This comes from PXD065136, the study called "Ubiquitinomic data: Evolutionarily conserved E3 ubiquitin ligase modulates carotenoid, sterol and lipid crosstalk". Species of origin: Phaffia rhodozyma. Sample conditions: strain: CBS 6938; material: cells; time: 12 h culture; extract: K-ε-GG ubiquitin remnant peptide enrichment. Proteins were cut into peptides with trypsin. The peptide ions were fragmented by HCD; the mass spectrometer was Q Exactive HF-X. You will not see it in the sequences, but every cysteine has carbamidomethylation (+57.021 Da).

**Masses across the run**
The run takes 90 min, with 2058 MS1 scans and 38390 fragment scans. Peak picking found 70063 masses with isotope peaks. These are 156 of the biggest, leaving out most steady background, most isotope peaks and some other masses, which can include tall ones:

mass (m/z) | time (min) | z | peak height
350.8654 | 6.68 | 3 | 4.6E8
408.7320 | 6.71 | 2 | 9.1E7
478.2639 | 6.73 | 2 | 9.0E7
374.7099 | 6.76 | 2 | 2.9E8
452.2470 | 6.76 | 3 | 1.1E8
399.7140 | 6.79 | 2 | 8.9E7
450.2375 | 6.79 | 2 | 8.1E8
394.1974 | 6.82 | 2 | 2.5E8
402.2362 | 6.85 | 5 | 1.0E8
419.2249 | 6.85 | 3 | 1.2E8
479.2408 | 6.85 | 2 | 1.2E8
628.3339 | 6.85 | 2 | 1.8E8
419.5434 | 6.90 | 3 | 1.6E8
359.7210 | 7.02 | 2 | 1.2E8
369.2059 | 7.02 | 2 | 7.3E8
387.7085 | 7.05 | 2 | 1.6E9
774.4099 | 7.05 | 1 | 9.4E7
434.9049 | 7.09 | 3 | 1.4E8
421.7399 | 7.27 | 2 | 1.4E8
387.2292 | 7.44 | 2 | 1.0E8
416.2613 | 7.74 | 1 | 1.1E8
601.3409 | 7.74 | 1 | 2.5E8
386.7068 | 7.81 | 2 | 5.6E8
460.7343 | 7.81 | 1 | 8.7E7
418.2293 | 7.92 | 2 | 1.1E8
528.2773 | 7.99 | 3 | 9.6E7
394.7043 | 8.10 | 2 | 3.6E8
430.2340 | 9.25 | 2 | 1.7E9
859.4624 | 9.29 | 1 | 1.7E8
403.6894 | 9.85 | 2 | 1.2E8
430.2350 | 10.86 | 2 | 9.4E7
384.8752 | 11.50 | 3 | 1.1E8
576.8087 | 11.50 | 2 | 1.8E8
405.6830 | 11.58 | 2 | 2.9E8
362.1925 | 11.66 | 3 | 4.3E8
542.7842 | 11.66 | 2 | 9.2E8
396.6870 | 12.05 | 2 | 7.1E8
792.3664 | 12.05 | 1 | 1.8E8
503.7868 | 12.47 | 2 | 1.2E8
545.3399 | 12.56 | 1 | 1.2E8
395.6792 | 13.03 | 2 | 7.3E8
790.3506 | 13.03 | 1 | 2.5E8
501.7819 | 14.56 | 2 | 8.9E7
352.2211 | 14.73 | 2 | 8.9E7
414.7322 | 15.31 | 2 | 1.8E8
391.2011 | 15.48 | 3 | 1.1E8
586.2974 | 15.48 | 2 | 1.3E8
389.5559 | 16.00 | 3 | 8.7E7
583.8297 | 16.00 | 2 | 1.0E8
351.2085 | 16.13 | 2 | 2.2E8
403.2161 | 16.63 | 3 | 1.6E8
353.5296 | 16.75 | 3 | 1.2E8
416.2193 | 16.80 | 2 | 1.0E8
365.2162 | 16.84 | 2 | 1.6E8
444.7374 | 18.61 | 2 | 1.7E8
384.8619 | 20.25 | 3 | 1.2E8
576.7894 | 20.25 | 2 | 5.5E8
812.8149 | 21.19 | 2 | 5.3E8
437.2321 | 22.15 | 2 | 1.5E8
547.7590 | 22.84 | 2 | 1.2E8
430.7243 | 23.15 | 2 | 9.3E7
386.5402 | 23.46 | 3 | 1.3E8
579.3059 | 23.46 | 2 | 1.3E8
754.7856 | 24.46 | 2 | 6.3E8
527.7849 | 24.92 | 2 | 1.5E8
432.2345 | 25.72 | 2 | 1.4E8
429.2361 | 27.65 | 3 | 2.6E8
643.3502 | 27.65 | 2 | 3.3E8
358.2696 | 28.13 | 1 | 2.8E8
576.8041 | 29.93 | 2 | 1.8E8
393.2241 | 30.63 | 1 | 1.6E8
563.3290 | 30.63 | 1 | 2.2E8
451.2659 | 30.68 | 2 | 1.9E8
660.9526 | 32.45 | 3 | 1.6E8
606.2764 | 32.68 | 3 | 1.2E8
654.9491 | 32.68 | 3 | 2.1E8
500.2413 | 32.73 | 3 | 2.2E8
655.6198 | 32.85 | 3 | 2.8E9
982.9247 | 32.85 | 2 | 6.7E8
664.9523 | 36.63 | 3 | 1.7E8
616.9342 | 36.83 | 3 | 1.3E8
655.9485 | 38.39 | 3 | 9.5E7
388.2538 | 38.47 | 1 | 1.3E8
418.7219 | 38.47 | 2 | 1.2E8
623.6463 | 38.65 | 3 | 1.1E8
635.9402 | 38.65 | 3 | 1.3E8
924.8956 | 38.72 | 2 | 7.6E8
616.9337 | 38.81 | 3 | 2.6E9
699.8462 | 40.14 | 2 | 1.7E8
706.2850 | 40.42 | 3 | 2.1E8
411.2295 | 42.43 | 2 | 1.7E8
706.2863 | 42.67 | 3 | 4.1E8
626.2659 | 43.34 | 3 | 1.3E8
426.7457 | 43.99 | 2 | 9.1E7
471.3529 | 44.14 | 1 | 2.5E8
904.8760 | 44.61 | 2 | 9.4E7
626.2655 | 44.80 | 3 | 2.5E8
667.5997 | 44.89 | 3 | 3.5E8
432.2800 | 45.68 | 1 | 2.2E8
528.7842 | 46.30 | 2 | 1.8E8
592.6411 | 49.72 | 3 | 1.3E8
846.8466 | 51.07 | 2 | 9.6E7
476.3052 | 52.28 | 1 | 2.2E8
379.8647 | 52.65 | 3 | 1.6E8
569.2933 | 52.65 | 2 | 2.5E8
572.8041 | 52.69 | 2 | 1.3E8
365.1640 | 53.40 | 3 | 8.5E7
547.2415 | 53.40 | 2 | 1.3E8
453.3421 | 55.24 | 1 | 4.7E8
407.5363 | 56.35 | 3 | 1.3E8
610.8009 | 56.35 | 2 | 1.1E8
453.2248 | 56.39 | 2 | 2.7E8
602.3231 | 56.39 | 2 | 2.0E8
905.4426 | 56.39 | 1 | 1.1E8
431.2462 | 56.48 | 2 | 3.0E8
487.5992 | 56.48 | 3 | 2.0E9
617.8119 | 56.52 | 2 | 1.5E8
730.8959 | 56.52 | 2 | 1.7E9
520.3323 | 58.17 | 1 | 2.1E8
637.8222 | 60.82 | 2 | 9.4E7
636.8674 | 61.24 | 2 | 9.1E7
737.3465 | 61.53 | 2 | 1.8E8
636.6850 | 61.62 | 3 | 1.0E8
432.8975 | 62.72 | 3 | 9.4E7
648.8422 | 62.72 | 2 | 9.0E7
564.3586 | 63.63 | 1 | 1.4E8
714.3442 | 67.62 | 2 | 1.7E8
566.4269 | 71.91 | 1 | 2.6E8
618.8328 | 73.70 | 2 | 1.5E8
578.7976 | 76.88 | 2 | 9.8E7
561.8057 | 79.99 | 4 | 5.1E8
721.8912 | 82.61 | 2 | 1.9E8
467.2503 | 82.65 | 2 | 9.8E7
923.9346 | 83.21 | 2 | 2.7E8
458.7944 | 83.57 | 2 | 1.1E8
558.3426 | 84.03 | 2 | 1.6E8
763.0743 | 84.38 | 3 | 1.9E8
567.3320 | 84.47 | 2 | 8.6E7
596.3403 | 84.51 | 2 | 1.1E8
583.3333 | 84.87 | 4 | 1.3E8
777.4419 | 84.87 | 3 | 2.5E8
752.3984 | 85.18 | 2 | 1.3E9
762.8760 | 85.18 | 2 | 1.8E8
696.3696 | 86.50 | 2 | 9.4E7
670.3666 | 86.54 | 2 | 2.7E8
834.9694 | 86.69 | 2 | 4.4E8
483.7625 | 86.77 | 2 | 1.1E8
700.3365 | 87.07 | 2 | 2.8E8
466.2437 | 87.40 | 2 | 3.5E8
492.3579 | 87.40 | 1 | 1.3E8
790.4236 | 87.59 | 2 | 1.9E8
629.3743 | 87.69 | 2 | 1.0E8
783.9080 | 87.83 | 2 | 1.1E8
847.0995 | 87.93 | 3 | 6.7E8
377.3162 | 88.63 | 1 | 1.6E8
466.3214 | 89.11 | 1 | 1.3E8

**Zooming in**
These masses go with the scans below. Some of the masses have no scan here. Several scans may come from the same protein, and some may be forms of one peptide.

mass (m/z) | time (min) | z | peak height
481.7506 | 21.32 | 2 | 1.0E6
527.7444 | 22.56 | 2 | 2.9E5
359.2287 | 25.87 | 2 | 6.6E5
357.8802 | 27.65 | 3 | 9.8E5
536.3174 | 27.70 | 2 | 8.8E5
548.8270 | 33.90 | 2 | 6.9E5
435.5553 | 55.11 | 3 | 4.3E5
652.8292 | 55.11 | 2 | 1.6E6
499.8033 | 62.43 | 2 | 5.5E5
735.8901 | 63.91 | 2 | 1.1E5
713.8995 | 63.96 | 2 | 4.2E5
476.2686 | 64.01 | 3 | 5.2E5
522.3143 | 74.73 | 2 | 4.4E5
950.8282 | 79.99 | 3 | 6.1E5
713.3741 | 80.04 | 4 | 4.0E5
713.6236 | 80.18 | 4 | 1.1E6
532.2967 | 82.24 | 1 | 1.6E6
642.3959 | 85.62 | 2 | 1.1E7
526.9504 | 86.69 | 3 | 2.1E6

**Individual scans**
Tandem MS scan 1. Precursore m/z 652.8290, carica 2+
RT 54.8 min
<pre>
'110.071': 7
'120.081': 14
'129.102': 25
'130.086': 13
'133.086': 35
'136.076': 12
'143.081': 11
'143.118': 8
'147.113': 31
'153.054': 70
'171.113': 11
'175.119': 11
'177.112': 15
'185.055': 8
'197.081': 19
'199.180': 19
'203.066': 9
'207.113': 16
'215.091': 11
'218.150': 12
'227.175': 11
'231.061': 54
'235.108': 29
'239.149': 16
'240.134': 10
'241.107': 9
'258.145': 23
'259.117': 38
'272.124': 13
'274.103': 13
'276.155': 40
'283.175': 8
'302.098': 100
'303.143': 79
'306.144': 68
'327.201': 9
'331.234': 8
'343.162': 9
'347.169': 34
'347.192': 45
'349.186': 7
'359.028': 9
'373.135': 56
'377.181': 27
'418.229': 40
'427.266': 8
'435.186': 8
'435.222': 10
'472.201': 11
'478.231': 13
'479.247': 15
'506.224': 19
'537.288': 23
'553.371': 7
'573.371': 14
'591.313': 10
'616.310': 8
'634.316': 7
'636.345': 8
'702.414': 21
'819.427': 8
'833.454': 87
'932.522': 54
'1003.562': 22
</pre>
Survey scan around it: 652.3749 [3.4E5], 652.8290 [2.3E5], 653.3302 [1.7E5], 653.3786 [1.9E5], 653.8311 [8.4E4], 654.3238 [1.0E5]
Best match: DDAAVMEK(gg)LAK
Assignment confidence: 99%
From: Gtp binding protein cdc42 (A0A0F7SJK4, Phaffia rhodozyma)
Annotated peaks: 129.102 [y1-H2O] | 130.086 [y1-NH3] | 147.113 [y1] | 203.066 [a2] | 218.150 [y2] | 231.061 [b2] | 274.103 [a3] | 302.098 [b3] | 331.234 [y3] | 373.135 [b4] | 427.266 [internal-K(gg)LA] | 472.201 [b5] | 573.371 [y4] | 616.310 [internal-MEK(gg)L] | 702.414 [y5] | 833.454 [y6] | 932.522 [y7] | 1003.562 [y8]

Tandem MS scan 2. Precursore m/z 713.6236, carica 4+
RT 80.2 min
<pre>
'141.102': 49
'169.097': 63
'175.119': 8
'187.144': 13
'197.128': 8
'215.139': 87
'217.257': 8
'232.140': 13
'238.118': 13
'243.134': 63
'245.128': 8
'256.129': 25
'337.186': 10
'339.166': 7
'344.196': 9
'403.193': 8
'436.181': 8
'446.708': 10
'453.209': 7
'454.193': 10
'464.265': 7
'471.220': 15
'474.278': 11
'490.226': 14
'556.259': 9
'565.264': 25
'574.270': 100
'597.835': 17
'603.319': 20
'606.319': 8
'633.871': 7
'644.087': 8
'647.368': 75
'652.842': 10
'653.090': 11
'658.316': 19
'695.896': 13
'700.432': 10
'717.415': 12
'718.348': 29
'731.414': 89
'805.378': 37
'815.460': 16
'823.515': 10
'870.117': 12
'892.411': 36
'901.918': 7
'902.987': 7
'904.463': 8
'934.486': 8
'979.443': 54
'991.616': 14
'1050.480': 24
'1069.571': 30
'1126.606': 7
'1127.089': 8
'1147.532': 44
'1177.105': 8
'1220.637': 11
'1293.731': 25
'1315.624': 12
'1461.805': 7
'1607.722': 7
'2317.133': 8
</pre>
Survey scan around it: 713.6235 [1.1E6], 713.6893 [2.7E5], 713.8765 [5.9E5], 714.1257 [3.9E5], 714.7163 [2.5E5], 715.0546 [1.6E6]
Best match: LEPASTNPLLRPFVPAPASSSDEK(gg)GR via the M+1 peak
Assignment confidence: 98%
From: Queuosine 5'-phosphate N-glycosylase/hydrolase (A0A0F7SJX0, Phaffia rhodozyma)
Annotated peaks: 141.102 [internal-PA-CO] | 169.097 [internal-PA] | 175.119 [y1] | 197.128 [internal-VP] | 215.139 [a2] | 232.140 [y2] | 238.118 [internal-PAS-H2O] | 243.134 [b2] | 245.128 [internal-PF] | 256.129 [internal-PAS] | 337.186 [internal-PAPA] | 344.196 [internal-PFV] | 403.193 [y6++] | 446.708 [y7++] | 471.220 [internal-PASTN] | 474.278 [y3] | 490.226 [y8++] | 565.264 [y10-H2O++] | 574.270 [y10++] | 603.319 [y4] | 652.842 [y24++++] | 653.090 [y24++++ isotope] | 658.316 [y12++] | 718.348 [y5] | 805.378 [y6] | 870.117 [y24+++] | 892.411 [y7] | 979.443 [y8] | 1050.480 [y9] | 1069.571 [y19++] | 1147.532 [y10] | 1177.105 [y21++] | 1220.637 [y22++] | 1315.624 [y12]

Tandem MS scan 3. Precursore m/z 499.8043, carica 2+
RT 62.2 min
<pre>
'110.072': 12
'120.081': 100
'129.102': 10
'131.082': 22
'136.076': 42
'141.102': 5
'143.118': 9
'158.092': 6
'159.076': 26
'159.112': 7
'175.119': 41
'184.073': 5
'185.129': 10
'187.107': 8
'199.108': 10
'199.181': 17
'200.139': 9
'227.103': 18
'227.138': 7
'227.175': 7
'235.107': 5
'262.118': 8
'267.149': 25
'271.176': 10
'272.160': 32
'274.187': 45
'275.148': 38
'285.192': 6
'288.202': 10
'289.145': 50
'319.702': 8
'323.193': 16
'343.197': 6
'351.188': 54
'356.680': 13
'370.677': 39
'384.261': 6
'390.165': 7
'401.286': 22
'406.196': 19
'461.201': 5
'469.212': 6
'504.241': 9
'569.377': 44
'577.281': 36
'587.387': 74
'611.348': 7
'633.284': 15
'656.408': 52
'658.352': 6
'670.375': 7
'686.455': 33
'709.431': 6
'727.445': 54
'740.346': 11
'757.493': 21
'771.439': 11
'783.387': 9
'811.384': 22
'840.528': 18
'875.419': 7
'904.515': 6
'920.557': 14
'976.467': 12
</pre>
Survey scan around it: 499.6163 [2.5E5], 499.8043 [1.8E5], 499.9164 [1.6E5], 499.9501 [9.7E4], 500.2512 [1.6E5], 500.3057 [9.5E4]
Best match: SALASPLAIR
Assignment confidence: 98%
From: Hira-interacting protein 5 (A0A0F7SVC3, Phaffia rhodozyma)
Annotated peaks: 131.082 [a2] | 158.092 [y1-NH3] | 159.076 [b2] | 175.119 [y1] | 271.176 [y2-NH3] | 272.160 [b3] | 285.192 [y5++] | 288.202 [y2] | 319.702 [y6-H2O++] | 343.197 [b4] | 569.377 [y5] | 656.408 [y6] | 709.431 [y7-H2O] | 727.445 [y7] | 840.528 [y8]

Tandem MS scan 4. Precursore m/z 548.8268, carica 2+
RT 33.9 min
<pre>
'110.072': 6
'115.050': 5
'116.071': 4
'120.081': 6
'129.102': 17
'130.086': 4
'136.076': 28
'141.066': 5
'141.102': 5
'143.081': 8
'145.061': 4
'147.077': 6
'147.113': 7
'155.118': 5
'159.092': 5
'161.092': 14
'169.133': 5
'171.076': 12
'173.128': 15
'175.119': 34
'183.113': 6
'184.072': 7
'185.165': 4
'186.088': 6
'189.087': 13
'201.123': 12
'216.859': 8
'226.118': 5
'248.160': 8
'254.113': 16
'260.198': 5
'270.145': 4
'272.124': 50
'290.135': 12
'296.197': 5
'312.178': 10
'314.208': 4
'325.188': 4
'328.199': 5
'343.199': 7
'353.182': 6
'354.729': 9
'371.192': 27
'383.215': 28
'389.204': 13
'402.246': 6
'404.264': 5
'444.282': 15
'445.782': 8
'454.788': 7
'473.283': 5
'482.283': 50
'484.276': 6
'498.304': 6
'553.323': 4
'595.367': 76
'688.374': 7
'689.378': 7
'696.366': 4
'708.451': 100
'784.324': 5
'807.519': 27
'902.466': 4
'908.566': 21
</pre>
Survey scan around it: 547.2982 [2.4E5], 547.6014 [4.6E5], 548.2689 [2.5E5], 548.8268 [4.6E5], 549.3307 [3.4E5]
Best match: TSTVILVAHR
Assignment confidence: 99%
From: Atp-binding cassette transporter (A0A0F7SE99, Phaffia rhodozyma)
Annotated peaks: 110.072 [immonium H] | 161.092 [a2] | 171.076 [b2-H2O] | 173.128 [internal-TV-CO] | 175.119 [y1] | 183.113 [internal-TV-H2O] | 189.087 [b2] | 201.123 [internal-TV] | 272.124 [b3-H2O] | 290.135 [b3] | 296.197 [internal-TVI-H2O] | 312.178 [y2] | 314.208 [internal-TVI] | 354.729 [y6++] | 371.192 [b4-H2O] | 383.215 [y3] | 389.204 [b4] | 404.264 [y7++] | 445.782 [y8-H2O++] | 454.788 [y8++] | 482.283 [y4] | 484.276 [b5-H2O] | 498.304 [y9++] | 595.367 [y5] | 708.451 [y6] | 807.519 [y7] | 908.566 [y8]

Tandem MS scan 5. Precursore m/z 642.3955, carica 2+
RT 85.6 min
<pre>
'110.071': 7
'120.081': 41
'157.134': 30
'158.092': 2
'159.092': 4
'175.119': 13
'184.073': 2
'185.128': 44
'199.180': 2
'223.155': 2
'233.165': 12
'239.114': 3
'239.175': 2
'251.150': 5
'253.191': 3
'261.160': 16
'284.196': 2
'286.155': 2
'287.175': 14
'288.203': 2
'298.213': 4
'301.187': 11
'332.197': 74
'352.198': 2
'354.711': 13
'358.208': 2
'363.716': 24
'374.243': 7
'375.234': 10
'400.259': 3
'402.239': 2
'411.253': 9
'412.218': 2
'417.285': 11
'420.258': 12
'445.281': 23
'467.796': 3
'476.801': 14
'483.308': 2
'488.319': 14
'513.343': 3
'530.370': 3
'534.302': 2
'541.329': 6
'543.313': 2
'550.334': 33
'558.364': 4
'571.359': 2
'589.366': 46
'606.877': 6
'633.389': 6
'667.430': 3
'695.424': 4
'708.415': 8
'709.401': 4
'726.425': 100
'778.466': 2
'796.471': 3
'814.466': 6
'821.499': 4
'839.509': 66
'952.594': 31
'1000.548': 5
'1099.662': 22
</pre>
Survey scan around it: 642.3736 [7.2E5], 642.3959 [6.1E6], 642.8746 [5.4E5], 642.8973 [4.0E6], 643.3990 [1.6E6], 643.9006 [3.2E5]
Best match: ALFLLHTISLR
Assignment confidence: 99%
From: Queuosine 5'-phosphate N-glycosylase/hydrolase (A0A0F7SJX0, Phaffia rhodozyma)
Annotated peaks: 110.071 [immonium H] | 120.081 [immonium F] | 157.134 [a2] | 158.092 [y1-NH3] | 175.119 [y1] | 185.128 [b2] | 223.155 [internal-LH-CO] | 233.165 [internal-LF-CO] | 239.114 [internal-HT] | 251.150 [internal-LH] | 261.160 [internal-LF] | 288.203 [y2] | 332.197 [b3] | 352.198 [internal-LHT] | 354.711 [y6-H2O++] | 358.208 [y3-NH3] | 363.716 [y6++] | 374.243 [internal-LFL] | 375.234 [y3] | 411.253 [y7-H2O++] | 417.285 [a4] | 420.258 [y7++] | 445.281 [b4] | 467.796 [y8-H2O++] | 476.801 [y8++] | 488.319 [y4] | 530.370 [a5] | 541.329 [y9-H2O++] | 550.334 [y9++] | 558.364 [b5] | 571.359 [y5-H2O] | 589.366 [y5] | 606.877 [y10++] | 633.389 [prec-H2O++] | 667.430 [a6] | 695.424 [b6] | 708.415 [y6-H2O] | 709.401 [y6-NH3] | 726.425 [y6] | 778.466 [b7-H2O] | 796.471 [b7] | 821.499 [y7-H2O] | 839.509 [y7] | 952.594 [y8] | 1099.662 [y9]
Looks chimeric with: IAVWSAIIEPGK [z=2] - 284.196 [b3] | 301.187 [y3] | 543.313 [y5] | 814.466 [y8] | 1000.548 [y9]

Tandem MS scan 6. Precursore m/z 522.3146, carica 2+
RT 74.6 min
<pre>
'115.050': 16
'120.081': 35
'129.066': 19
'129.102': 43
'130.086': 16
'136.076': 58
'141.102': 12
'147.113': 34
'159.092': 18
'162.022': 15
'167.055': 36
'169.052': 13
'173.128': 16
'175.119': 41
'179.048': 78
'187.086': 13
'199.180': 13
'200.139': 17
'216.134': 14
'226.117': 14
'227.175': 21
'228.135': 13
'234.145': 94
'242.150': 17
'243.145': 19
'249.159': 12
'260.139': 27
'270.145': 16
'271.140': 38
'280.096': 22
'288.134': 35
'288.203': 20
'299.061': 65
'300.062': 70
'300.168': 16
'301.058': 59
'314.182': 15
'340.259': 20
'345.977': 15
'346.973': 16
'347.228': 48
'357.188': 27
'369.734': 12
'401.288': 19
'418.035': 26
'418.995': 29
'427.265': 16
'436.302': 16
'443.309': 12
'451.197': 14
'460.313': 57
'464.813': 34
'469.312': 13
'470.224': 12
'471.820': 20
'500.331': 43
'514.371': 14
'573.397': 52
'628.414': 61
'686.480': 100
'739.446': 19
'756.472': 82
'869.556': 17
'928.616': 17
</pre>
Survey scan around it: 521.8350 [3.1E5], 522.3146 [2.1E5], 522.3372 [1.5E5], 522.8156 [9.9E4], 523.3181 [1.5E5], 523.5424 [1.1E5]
Best match: SSIQNLILR
Assignment confidence: 99%
From: Atp-binding cassette transporter (A0A0F7SE99, Phaffia rhodozyma)
Annotated peaks: 175.119 [y1] | 270.145 [b3-H2O] | 288.203 [y2] | 401.288 [y3] | 514.371 [y4] | 628.414 [y5] | 739.446 [y6-NH3] | 756.472 [y6] | 869.556 [y7]

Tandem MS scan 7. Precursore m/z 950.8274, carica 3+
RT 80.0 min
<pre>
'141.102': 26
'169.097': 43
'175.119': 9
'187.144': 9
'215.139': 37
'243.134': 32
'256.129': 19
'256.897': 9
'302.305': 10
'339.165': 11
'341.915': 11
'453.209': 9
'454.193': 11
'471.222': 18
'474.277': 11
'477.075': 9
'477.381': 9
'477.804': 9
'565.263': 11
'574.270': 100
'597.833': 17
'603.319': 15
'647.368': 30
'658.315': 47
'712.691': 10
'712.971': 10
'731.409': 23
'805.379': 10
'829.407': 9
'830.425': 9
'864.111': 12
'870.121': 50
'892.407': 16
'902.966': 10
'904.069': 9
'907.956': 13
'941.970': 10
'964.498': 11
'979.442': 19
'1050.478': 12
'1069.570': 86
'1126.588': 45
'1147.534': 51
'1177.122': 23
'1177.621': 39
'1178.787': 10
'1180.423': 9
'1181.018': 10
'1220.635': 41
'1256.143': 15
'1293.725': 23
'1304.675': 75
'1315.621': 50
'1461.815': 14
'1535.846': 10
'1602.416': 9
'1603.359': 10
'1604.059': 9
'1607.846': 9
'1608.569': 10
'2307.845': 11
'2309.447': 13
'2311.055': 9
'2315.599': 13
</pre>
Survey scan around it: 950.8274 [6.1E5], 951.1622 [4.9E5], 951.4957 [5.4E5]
Best match: LEPASTNPLLRPFVPAPASSSDEK(gg)GR
Assignment confidence: 99%
From: Queuosine 5'-phosphate N-glycosylase/hydrolase (A0A0F7SJX0, Phaffia rhodozyma)
Annotated peaks: 141.102 [internal-PA-CO] | 169.097 [internal-PA] | 175.119 [y1] | 215.139 [a2] | 243.134 [b2] | 256.129 [internal-PAS] | 471.222 [internal-PASTN] | 474.277 [y3] | 565.263 [y10-H2O++] | 574.270 [y10++] | 603.319 [y4] | 658.315 [y12++] | 805.379 [y6] | 870.121 [y24+++] | 892.407 [y7] | 907.956 [y16++] | 964.498 [y17++] | 979.442 [y8] | 1050.478 [y9] | 1069.570 [y19++] | 1126.588 [y20++] | 1147.534 [y10] | 1177.122 [y21++] | 1177.621 [y21++ isotope] | 1220.635 [y22++] | 1256.143 [y23++] | 1304.675 [y24++] | 1315.621 [y12] | 1535.846 [b14]

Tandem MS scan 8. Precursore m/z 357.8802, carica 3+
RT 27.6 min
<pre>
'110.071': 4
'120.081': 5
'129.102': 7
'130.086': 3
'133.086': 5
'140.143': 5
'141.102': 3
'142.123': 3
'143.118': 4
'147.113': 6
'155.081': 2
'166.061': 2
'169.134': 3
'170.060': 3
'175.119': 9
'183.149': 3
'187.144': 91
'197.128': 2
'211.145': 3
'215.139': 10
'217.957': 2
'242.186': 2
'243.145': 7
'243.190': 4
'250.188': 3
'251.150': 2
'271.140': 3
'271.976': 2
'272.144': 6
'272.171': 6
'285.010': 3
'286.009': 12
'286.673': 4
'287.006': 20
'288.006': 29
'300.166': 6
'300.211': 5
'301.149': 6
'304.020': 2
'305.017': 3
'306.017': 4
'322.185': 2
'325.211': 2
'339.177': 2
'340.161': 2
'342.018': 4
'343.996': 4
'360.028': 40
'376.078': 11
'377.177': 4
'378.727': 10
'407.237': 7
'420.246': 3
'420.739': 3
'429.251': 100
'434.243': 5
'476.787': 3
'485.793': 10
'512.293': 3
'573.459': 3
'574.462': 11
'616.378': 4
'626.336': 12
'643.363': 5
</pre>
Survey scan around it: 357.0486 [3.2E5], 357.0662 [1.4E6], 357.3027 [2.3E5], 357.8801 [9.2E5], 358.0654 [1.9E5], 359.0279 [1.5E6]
Best match: TITLNTRPR
Assignment confidence: 99%
From: GNAT domain (A0A0F7SRM1, Phaffia rhodozyma)
Annotated peaks: 175.119 [y1] | 187.144 [a2] | 197.128 [b2-H2O] | 215.139 [b2] | 272.171 [y2] | 322.185 [y5++] | 378.727 [y6++] | 420.246 [y7-H2O++] | 420.739 [y7-NH3++] | 429.251 [y7++] | 476.787 [y8-H2O++] | 485.793 [y8++] | 512.293 [y4-NH3] | 626.336 [y5-NH3] | 643.363 [y5]

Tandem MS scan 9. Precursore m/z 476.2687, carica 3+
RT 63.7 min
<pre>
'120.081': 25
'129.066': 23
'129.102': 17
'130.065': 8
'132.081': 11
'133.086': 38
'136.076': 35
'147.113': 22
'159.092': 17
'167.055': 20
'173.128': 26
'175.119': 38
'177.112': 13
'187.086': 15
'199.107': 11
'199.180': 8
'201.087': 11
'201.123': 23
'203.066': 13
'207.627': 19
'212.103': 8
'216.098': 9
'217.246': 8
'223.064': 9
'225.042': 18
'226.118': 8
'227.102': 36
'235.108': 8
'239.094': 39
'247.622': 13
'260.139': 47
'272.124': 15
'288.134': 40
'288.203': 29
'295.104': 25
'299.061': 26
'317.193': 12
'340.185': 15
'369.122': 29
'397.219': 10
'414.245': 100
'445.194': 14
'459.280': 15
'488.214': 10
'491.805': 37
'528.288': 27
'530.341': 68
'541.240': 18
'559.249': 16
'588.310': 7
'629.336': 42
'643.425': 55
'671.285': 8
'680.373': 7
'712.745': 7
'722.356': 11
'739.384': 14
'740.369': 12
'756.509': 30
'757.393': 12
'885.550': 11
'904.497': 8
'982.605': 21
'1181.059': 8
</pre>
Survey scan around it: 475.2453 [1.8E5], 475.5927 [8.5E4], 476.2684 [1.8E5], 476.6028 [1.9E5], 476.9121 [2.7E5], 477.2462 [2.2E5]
Best match: LSDEPELIK(gg)LR
Assignment confidence: 99%
From: GNAT domain (A0A0F7SRM1, Phaffia rhodozyma)
Annotated peaks: 173.128 [a2] | 175.119 [y1] | 201.123 [b2] | 288.203 [y2] | 340.185 [internal-PEL] | 445.194 [b4] | 491.805 [y7++] | 530.341 [y3] | 643.425 [y4] | 671.285 [b6] | 756.509 [y5] | 885.550 [y6] | 982.605 [y7]

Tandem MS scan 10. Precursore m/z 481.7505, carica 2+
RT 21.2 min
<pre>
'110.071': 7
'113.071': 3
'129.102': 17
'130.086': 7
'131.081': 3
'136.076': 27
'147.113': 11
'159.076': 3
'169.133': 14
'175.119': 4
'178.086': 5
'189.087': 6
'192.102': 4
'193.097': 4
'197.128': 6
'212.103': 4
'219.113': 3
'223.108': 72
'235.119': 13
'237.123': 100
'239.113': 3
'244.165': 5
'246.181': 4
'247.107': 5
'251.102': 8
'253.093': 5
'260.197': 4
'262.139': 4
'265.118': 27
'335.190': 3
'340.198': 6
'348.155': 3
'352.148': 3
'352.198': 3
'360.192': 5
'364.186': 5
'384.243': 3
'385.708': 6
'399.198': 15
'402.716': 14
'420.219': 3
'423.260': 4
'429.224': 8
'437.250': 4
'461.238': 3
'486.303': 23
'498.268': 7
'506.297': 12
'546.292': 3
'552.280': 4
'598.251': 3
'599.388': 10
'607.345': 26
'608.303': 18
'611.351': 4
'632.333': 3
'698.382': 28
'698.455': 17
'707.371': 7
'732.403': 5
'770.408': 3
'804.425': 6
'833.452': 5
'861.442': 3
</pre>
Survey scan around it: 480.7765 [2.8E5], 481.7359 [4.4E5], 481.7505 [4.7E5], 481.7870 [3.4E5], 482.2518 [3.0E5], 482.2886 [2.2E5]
Best match: TYSLVHDK
Assignment confidence: 99%
From: Transcription elongation factor Eaf N-terminal domain-containing protein (A0A0F7SHJ5, Phaffia rhodozyma)
Annotated peaks: 110.071 [immonium H] | 129.102 [y1-H2O] | 130.086 [y1-NH3] | 136.076 [immonium Y] | 147.113 [y1] | 237.123 [a2] | 247.107 [b2-H2O] | 262.139 [y2] | 265.118 [b2] | 352.148 [b3] | 364.186 [internal-YSL] | 399.198 [y3] | 437.250 [internal-SLVH] | 498.268 [y4] | 546.292 [b5-H2O] | 611.351 [y5] | 698.382 [y6] | 861.442 [y7]

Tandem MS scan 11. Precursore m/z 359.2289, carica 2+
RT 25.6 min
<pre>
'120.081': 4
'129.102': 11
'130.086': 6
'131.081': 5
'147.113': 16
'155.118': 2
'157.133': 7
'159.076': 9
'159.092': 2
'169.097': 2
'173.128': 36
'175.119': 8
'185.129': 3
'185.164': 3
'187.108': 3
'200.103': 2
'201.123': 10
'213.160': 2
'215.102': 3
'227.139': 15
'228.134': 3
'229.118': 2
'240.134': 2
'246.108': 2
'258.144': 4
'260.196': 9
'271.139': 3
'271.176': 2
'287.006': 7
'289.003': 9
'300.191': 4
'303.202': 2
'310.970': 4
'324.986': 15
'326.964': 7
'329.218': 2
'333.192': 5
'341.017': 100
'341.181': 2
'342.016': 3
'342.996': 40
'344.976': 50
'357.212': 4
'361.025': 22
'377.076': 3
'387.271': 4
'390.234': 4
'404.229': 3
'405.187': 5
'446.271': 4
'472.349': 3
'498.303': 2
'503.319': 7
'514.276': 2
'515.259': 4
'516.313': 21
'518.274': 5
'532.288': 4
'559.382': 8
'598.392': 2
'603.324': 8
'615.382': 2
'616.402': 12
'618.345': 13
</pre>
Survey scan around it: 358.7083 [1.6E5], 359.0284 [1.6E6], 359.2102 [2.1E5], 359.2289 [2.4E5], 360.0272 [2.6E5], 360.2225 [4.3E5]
Best match: TGSIVLK
Assignment confidence: 70%
From: Atp-binding cassette transporter (A0A0F7SE99, Phaffia rhodozyma), if the peptide is right
Annotated peaks: 129.102 [y1-H2O] | 130.086 [y1-NH3] | 131.081 [a2] | 147.113 [y1] | 159.076 [b2] | 246.108 [b3] | 260.196 [y2] | 300.191 [y6-NH3++] | 341.181 [b4-H2O] | 472.349 [y4] | 559.382 [y5] | 598.392 [y6-H2O] | 616.402 [y6]

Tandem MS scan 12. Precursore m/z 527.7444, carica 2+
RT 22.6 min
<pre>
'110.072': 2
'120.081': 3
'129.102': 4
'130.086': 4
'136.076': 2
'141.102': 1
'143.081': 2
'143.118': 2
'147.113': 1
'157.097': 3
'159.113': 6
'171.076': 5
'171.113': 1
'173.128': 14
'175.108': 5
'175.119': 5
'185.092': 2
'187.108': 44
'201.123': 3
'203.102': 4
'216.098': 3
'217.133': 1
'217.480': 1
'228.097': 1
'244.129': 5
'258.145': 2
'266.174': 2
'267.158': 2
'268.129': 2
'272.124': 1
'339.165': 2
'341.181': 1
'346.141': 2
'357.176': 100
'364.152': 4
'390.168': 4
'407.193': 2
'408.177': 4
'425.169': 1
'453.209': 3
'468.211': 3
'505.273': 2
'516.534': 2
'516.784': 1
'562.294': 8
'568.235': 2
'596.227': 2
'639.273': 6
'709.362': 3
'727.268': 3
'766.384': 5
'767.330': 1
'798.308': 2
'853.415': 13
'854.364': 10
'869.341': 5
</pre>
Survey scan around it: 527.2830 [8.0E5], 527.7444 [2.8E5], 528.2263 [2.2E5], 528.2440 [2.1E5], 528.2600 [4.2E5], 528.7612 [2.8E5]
Best match: SISQADYDR
Assignment confidence: 90%
From: Queuosine 5'-phosphate N-glycosylase/hydrolase (A0A0F7SJX0, Phaffia rhodozyma)
Annotated peaks: 136.076 [immonium Y] | 173.128 [a2] | 175.119 [y1] | 201.123 [b2] | 453.209 [y3] | 568.235 [y4] | 639.273 [y5] | 767.330 [y6] | 854.364 [y7]

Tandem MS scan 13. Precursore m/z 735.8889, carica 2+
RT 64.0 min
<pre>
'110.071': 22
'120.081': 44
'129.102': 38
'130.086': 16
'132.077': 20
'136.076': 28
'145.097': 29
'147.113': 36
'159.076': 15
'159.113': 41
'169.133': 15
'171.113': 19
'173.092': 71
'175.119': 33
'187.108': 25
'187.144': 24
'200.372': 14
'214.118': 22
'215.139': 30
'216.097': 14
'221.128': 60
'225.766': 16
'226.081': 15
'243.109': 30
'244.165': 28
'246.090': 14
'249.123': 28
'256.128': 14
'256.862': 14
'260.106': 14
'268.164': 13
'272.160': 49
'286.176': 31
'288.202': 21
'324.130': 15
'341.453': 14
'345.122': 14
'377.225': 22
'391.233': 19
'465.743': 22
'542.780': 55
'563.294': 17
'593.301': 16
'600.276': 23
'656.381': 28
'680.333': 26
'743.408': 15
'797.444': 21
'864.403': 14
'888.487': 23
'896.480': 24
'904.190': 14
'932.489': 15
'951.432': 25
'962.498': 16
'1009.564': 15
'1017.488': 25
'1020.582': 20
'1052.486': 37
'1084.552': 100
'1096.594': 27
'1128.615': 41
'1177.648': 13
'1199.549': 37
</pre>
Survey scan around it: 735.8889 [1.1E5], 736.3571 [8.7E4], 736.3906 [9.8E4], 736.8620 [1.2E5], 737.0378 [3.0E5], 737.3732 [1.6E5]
Best match: TALTPGHITEAFGR
Assignment confidence: 90%
From: Histone acetyltransferase PCAF/SAGA, subunit SUPT3H/SPT3 (A0A0F7SJL5, Phaffia rhodozyma)
Annotated peaks: 110.071 [immonium H] | 120.081 [immonium F] | 145.097 [a2] | 173.092 [b2] | 175.119 [y1] | 256.128 [internal-TPG] | 268.164 [b3-H2O] | 286.176 [b3] | 465.743 [y8++] | 542.780 [y10++] | 593.301 [y11++] | 680.333 [y6] | 1084.552 [y10]

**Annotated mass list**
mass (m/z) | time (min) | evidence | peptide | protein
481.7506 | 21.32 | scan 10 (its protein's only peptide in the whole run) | TYSLVHDK | Transcription elongation factor Eaf N-terminal domain-containing protein (A0A0F7SHJ5) (rests on one peptide)
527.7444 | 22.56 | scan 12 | SISQADYDR | Queuosine 5'-phosphate N-glycosylase/hydrolase (A0A0F7SJX0)
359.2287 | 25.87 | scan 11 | TGSIVLK (uncertain) | Atp-binding cassette transporter (A0A0F7SE99), if the peptide is right
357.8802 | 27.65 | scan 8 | TITLNTRPR | GNAT domain (A0A0F7SRM1)
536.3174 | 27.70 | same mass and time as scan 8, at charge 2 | TITLNTRPR | GNAT domain (A0A0F7SRM1)
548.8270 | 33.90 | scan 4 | TSTVILVAHR | Atp-binding cassette transporter (A0A0F7SE99)
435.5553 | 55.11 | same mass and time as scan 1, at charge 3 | DDAAVMEK(gg)LAK | Gtp binding protein cdc42 (A0A0F7SJK4)
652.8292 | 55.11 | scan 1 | DDAAVMEK(gg)LAK | Gtp binding protein cdc42 (A0A0F7SJK4)
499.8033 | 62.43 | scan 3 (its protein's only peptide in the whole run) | SALASPLAIR | Hira-interacting protein 5 (A0A0F7SVC3) (rests on one peptide)
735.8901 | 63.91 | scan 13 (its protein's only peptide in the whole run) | TALTPGHITEAFGR | Histone acetyltransferase PCAF/SAGA, subunit SUPT3H/SPT3 (A0A0F7SJL5) (rests on one peptide)
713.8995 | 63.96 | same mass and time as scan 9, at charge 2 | LSDEPELIK(gg)LR | GNAT domain (A0A0F7SRM1)
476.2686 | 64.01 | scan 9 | LSDEPELIK(gg)LR | GNAT domain (A0A0F7SRM1)
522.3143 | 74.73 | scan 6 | SSIQNLILR | Atp-binding cassette transporter (A0A0F7SE99)
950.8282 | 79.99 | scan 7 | LEPASTNPLLRPFVPAPASSSDEK(gg)GR | Queuosine 5'-phosphate N-glycosylase/hydrolase (A0A0F7SJX0)
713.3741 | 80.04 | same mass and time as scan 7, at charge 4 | LEPASTNPLLRPFVPAPASSSDEK(gg)GR | Queuosine 5'-phosphate N-glycosylase/hydrolase (A0A0F7SJX0)
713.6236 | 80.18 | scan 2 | LEPASTNPLLRPFVPAPASSSDEK(gg)GR via the M+1 peak | Queuosine 5'-phosphate N-glycosylase/hydrolase (A0A0F7SJX0)
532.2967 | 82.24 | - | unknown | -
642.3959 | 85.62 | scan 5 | ALFLLHTISLR | Queuosine 5'-phosphate N-glycosylase/hydrolase (A0A0F7SJX0)
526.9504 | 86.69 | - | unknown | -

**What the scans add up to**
- Scans 2, 5, 7 and 12: 3 peptides of Queuosine 5'-phosphate N-glycosylase/hydrolase (A0A0F7SJX0, Phaffia rhodozyma). These scans cover residues 46-54, 243-253 and 306-331 of its 418 residues.
- Scans 4 and 6: 2 peptides of Atp-binding cassette transporter (A0A0F7SE99, Phaffia rhodozyma). These scans cover residues 519-527 and 666-675 of its 771 residues. Scan 11 may belong here too.
- Scans 8 and 9: 2 peptides of GNAT domain (A0A0F7SRM1, Phaffia rhodozyma). These scans cover residues 13-23 and 116-124 of its 169 residues.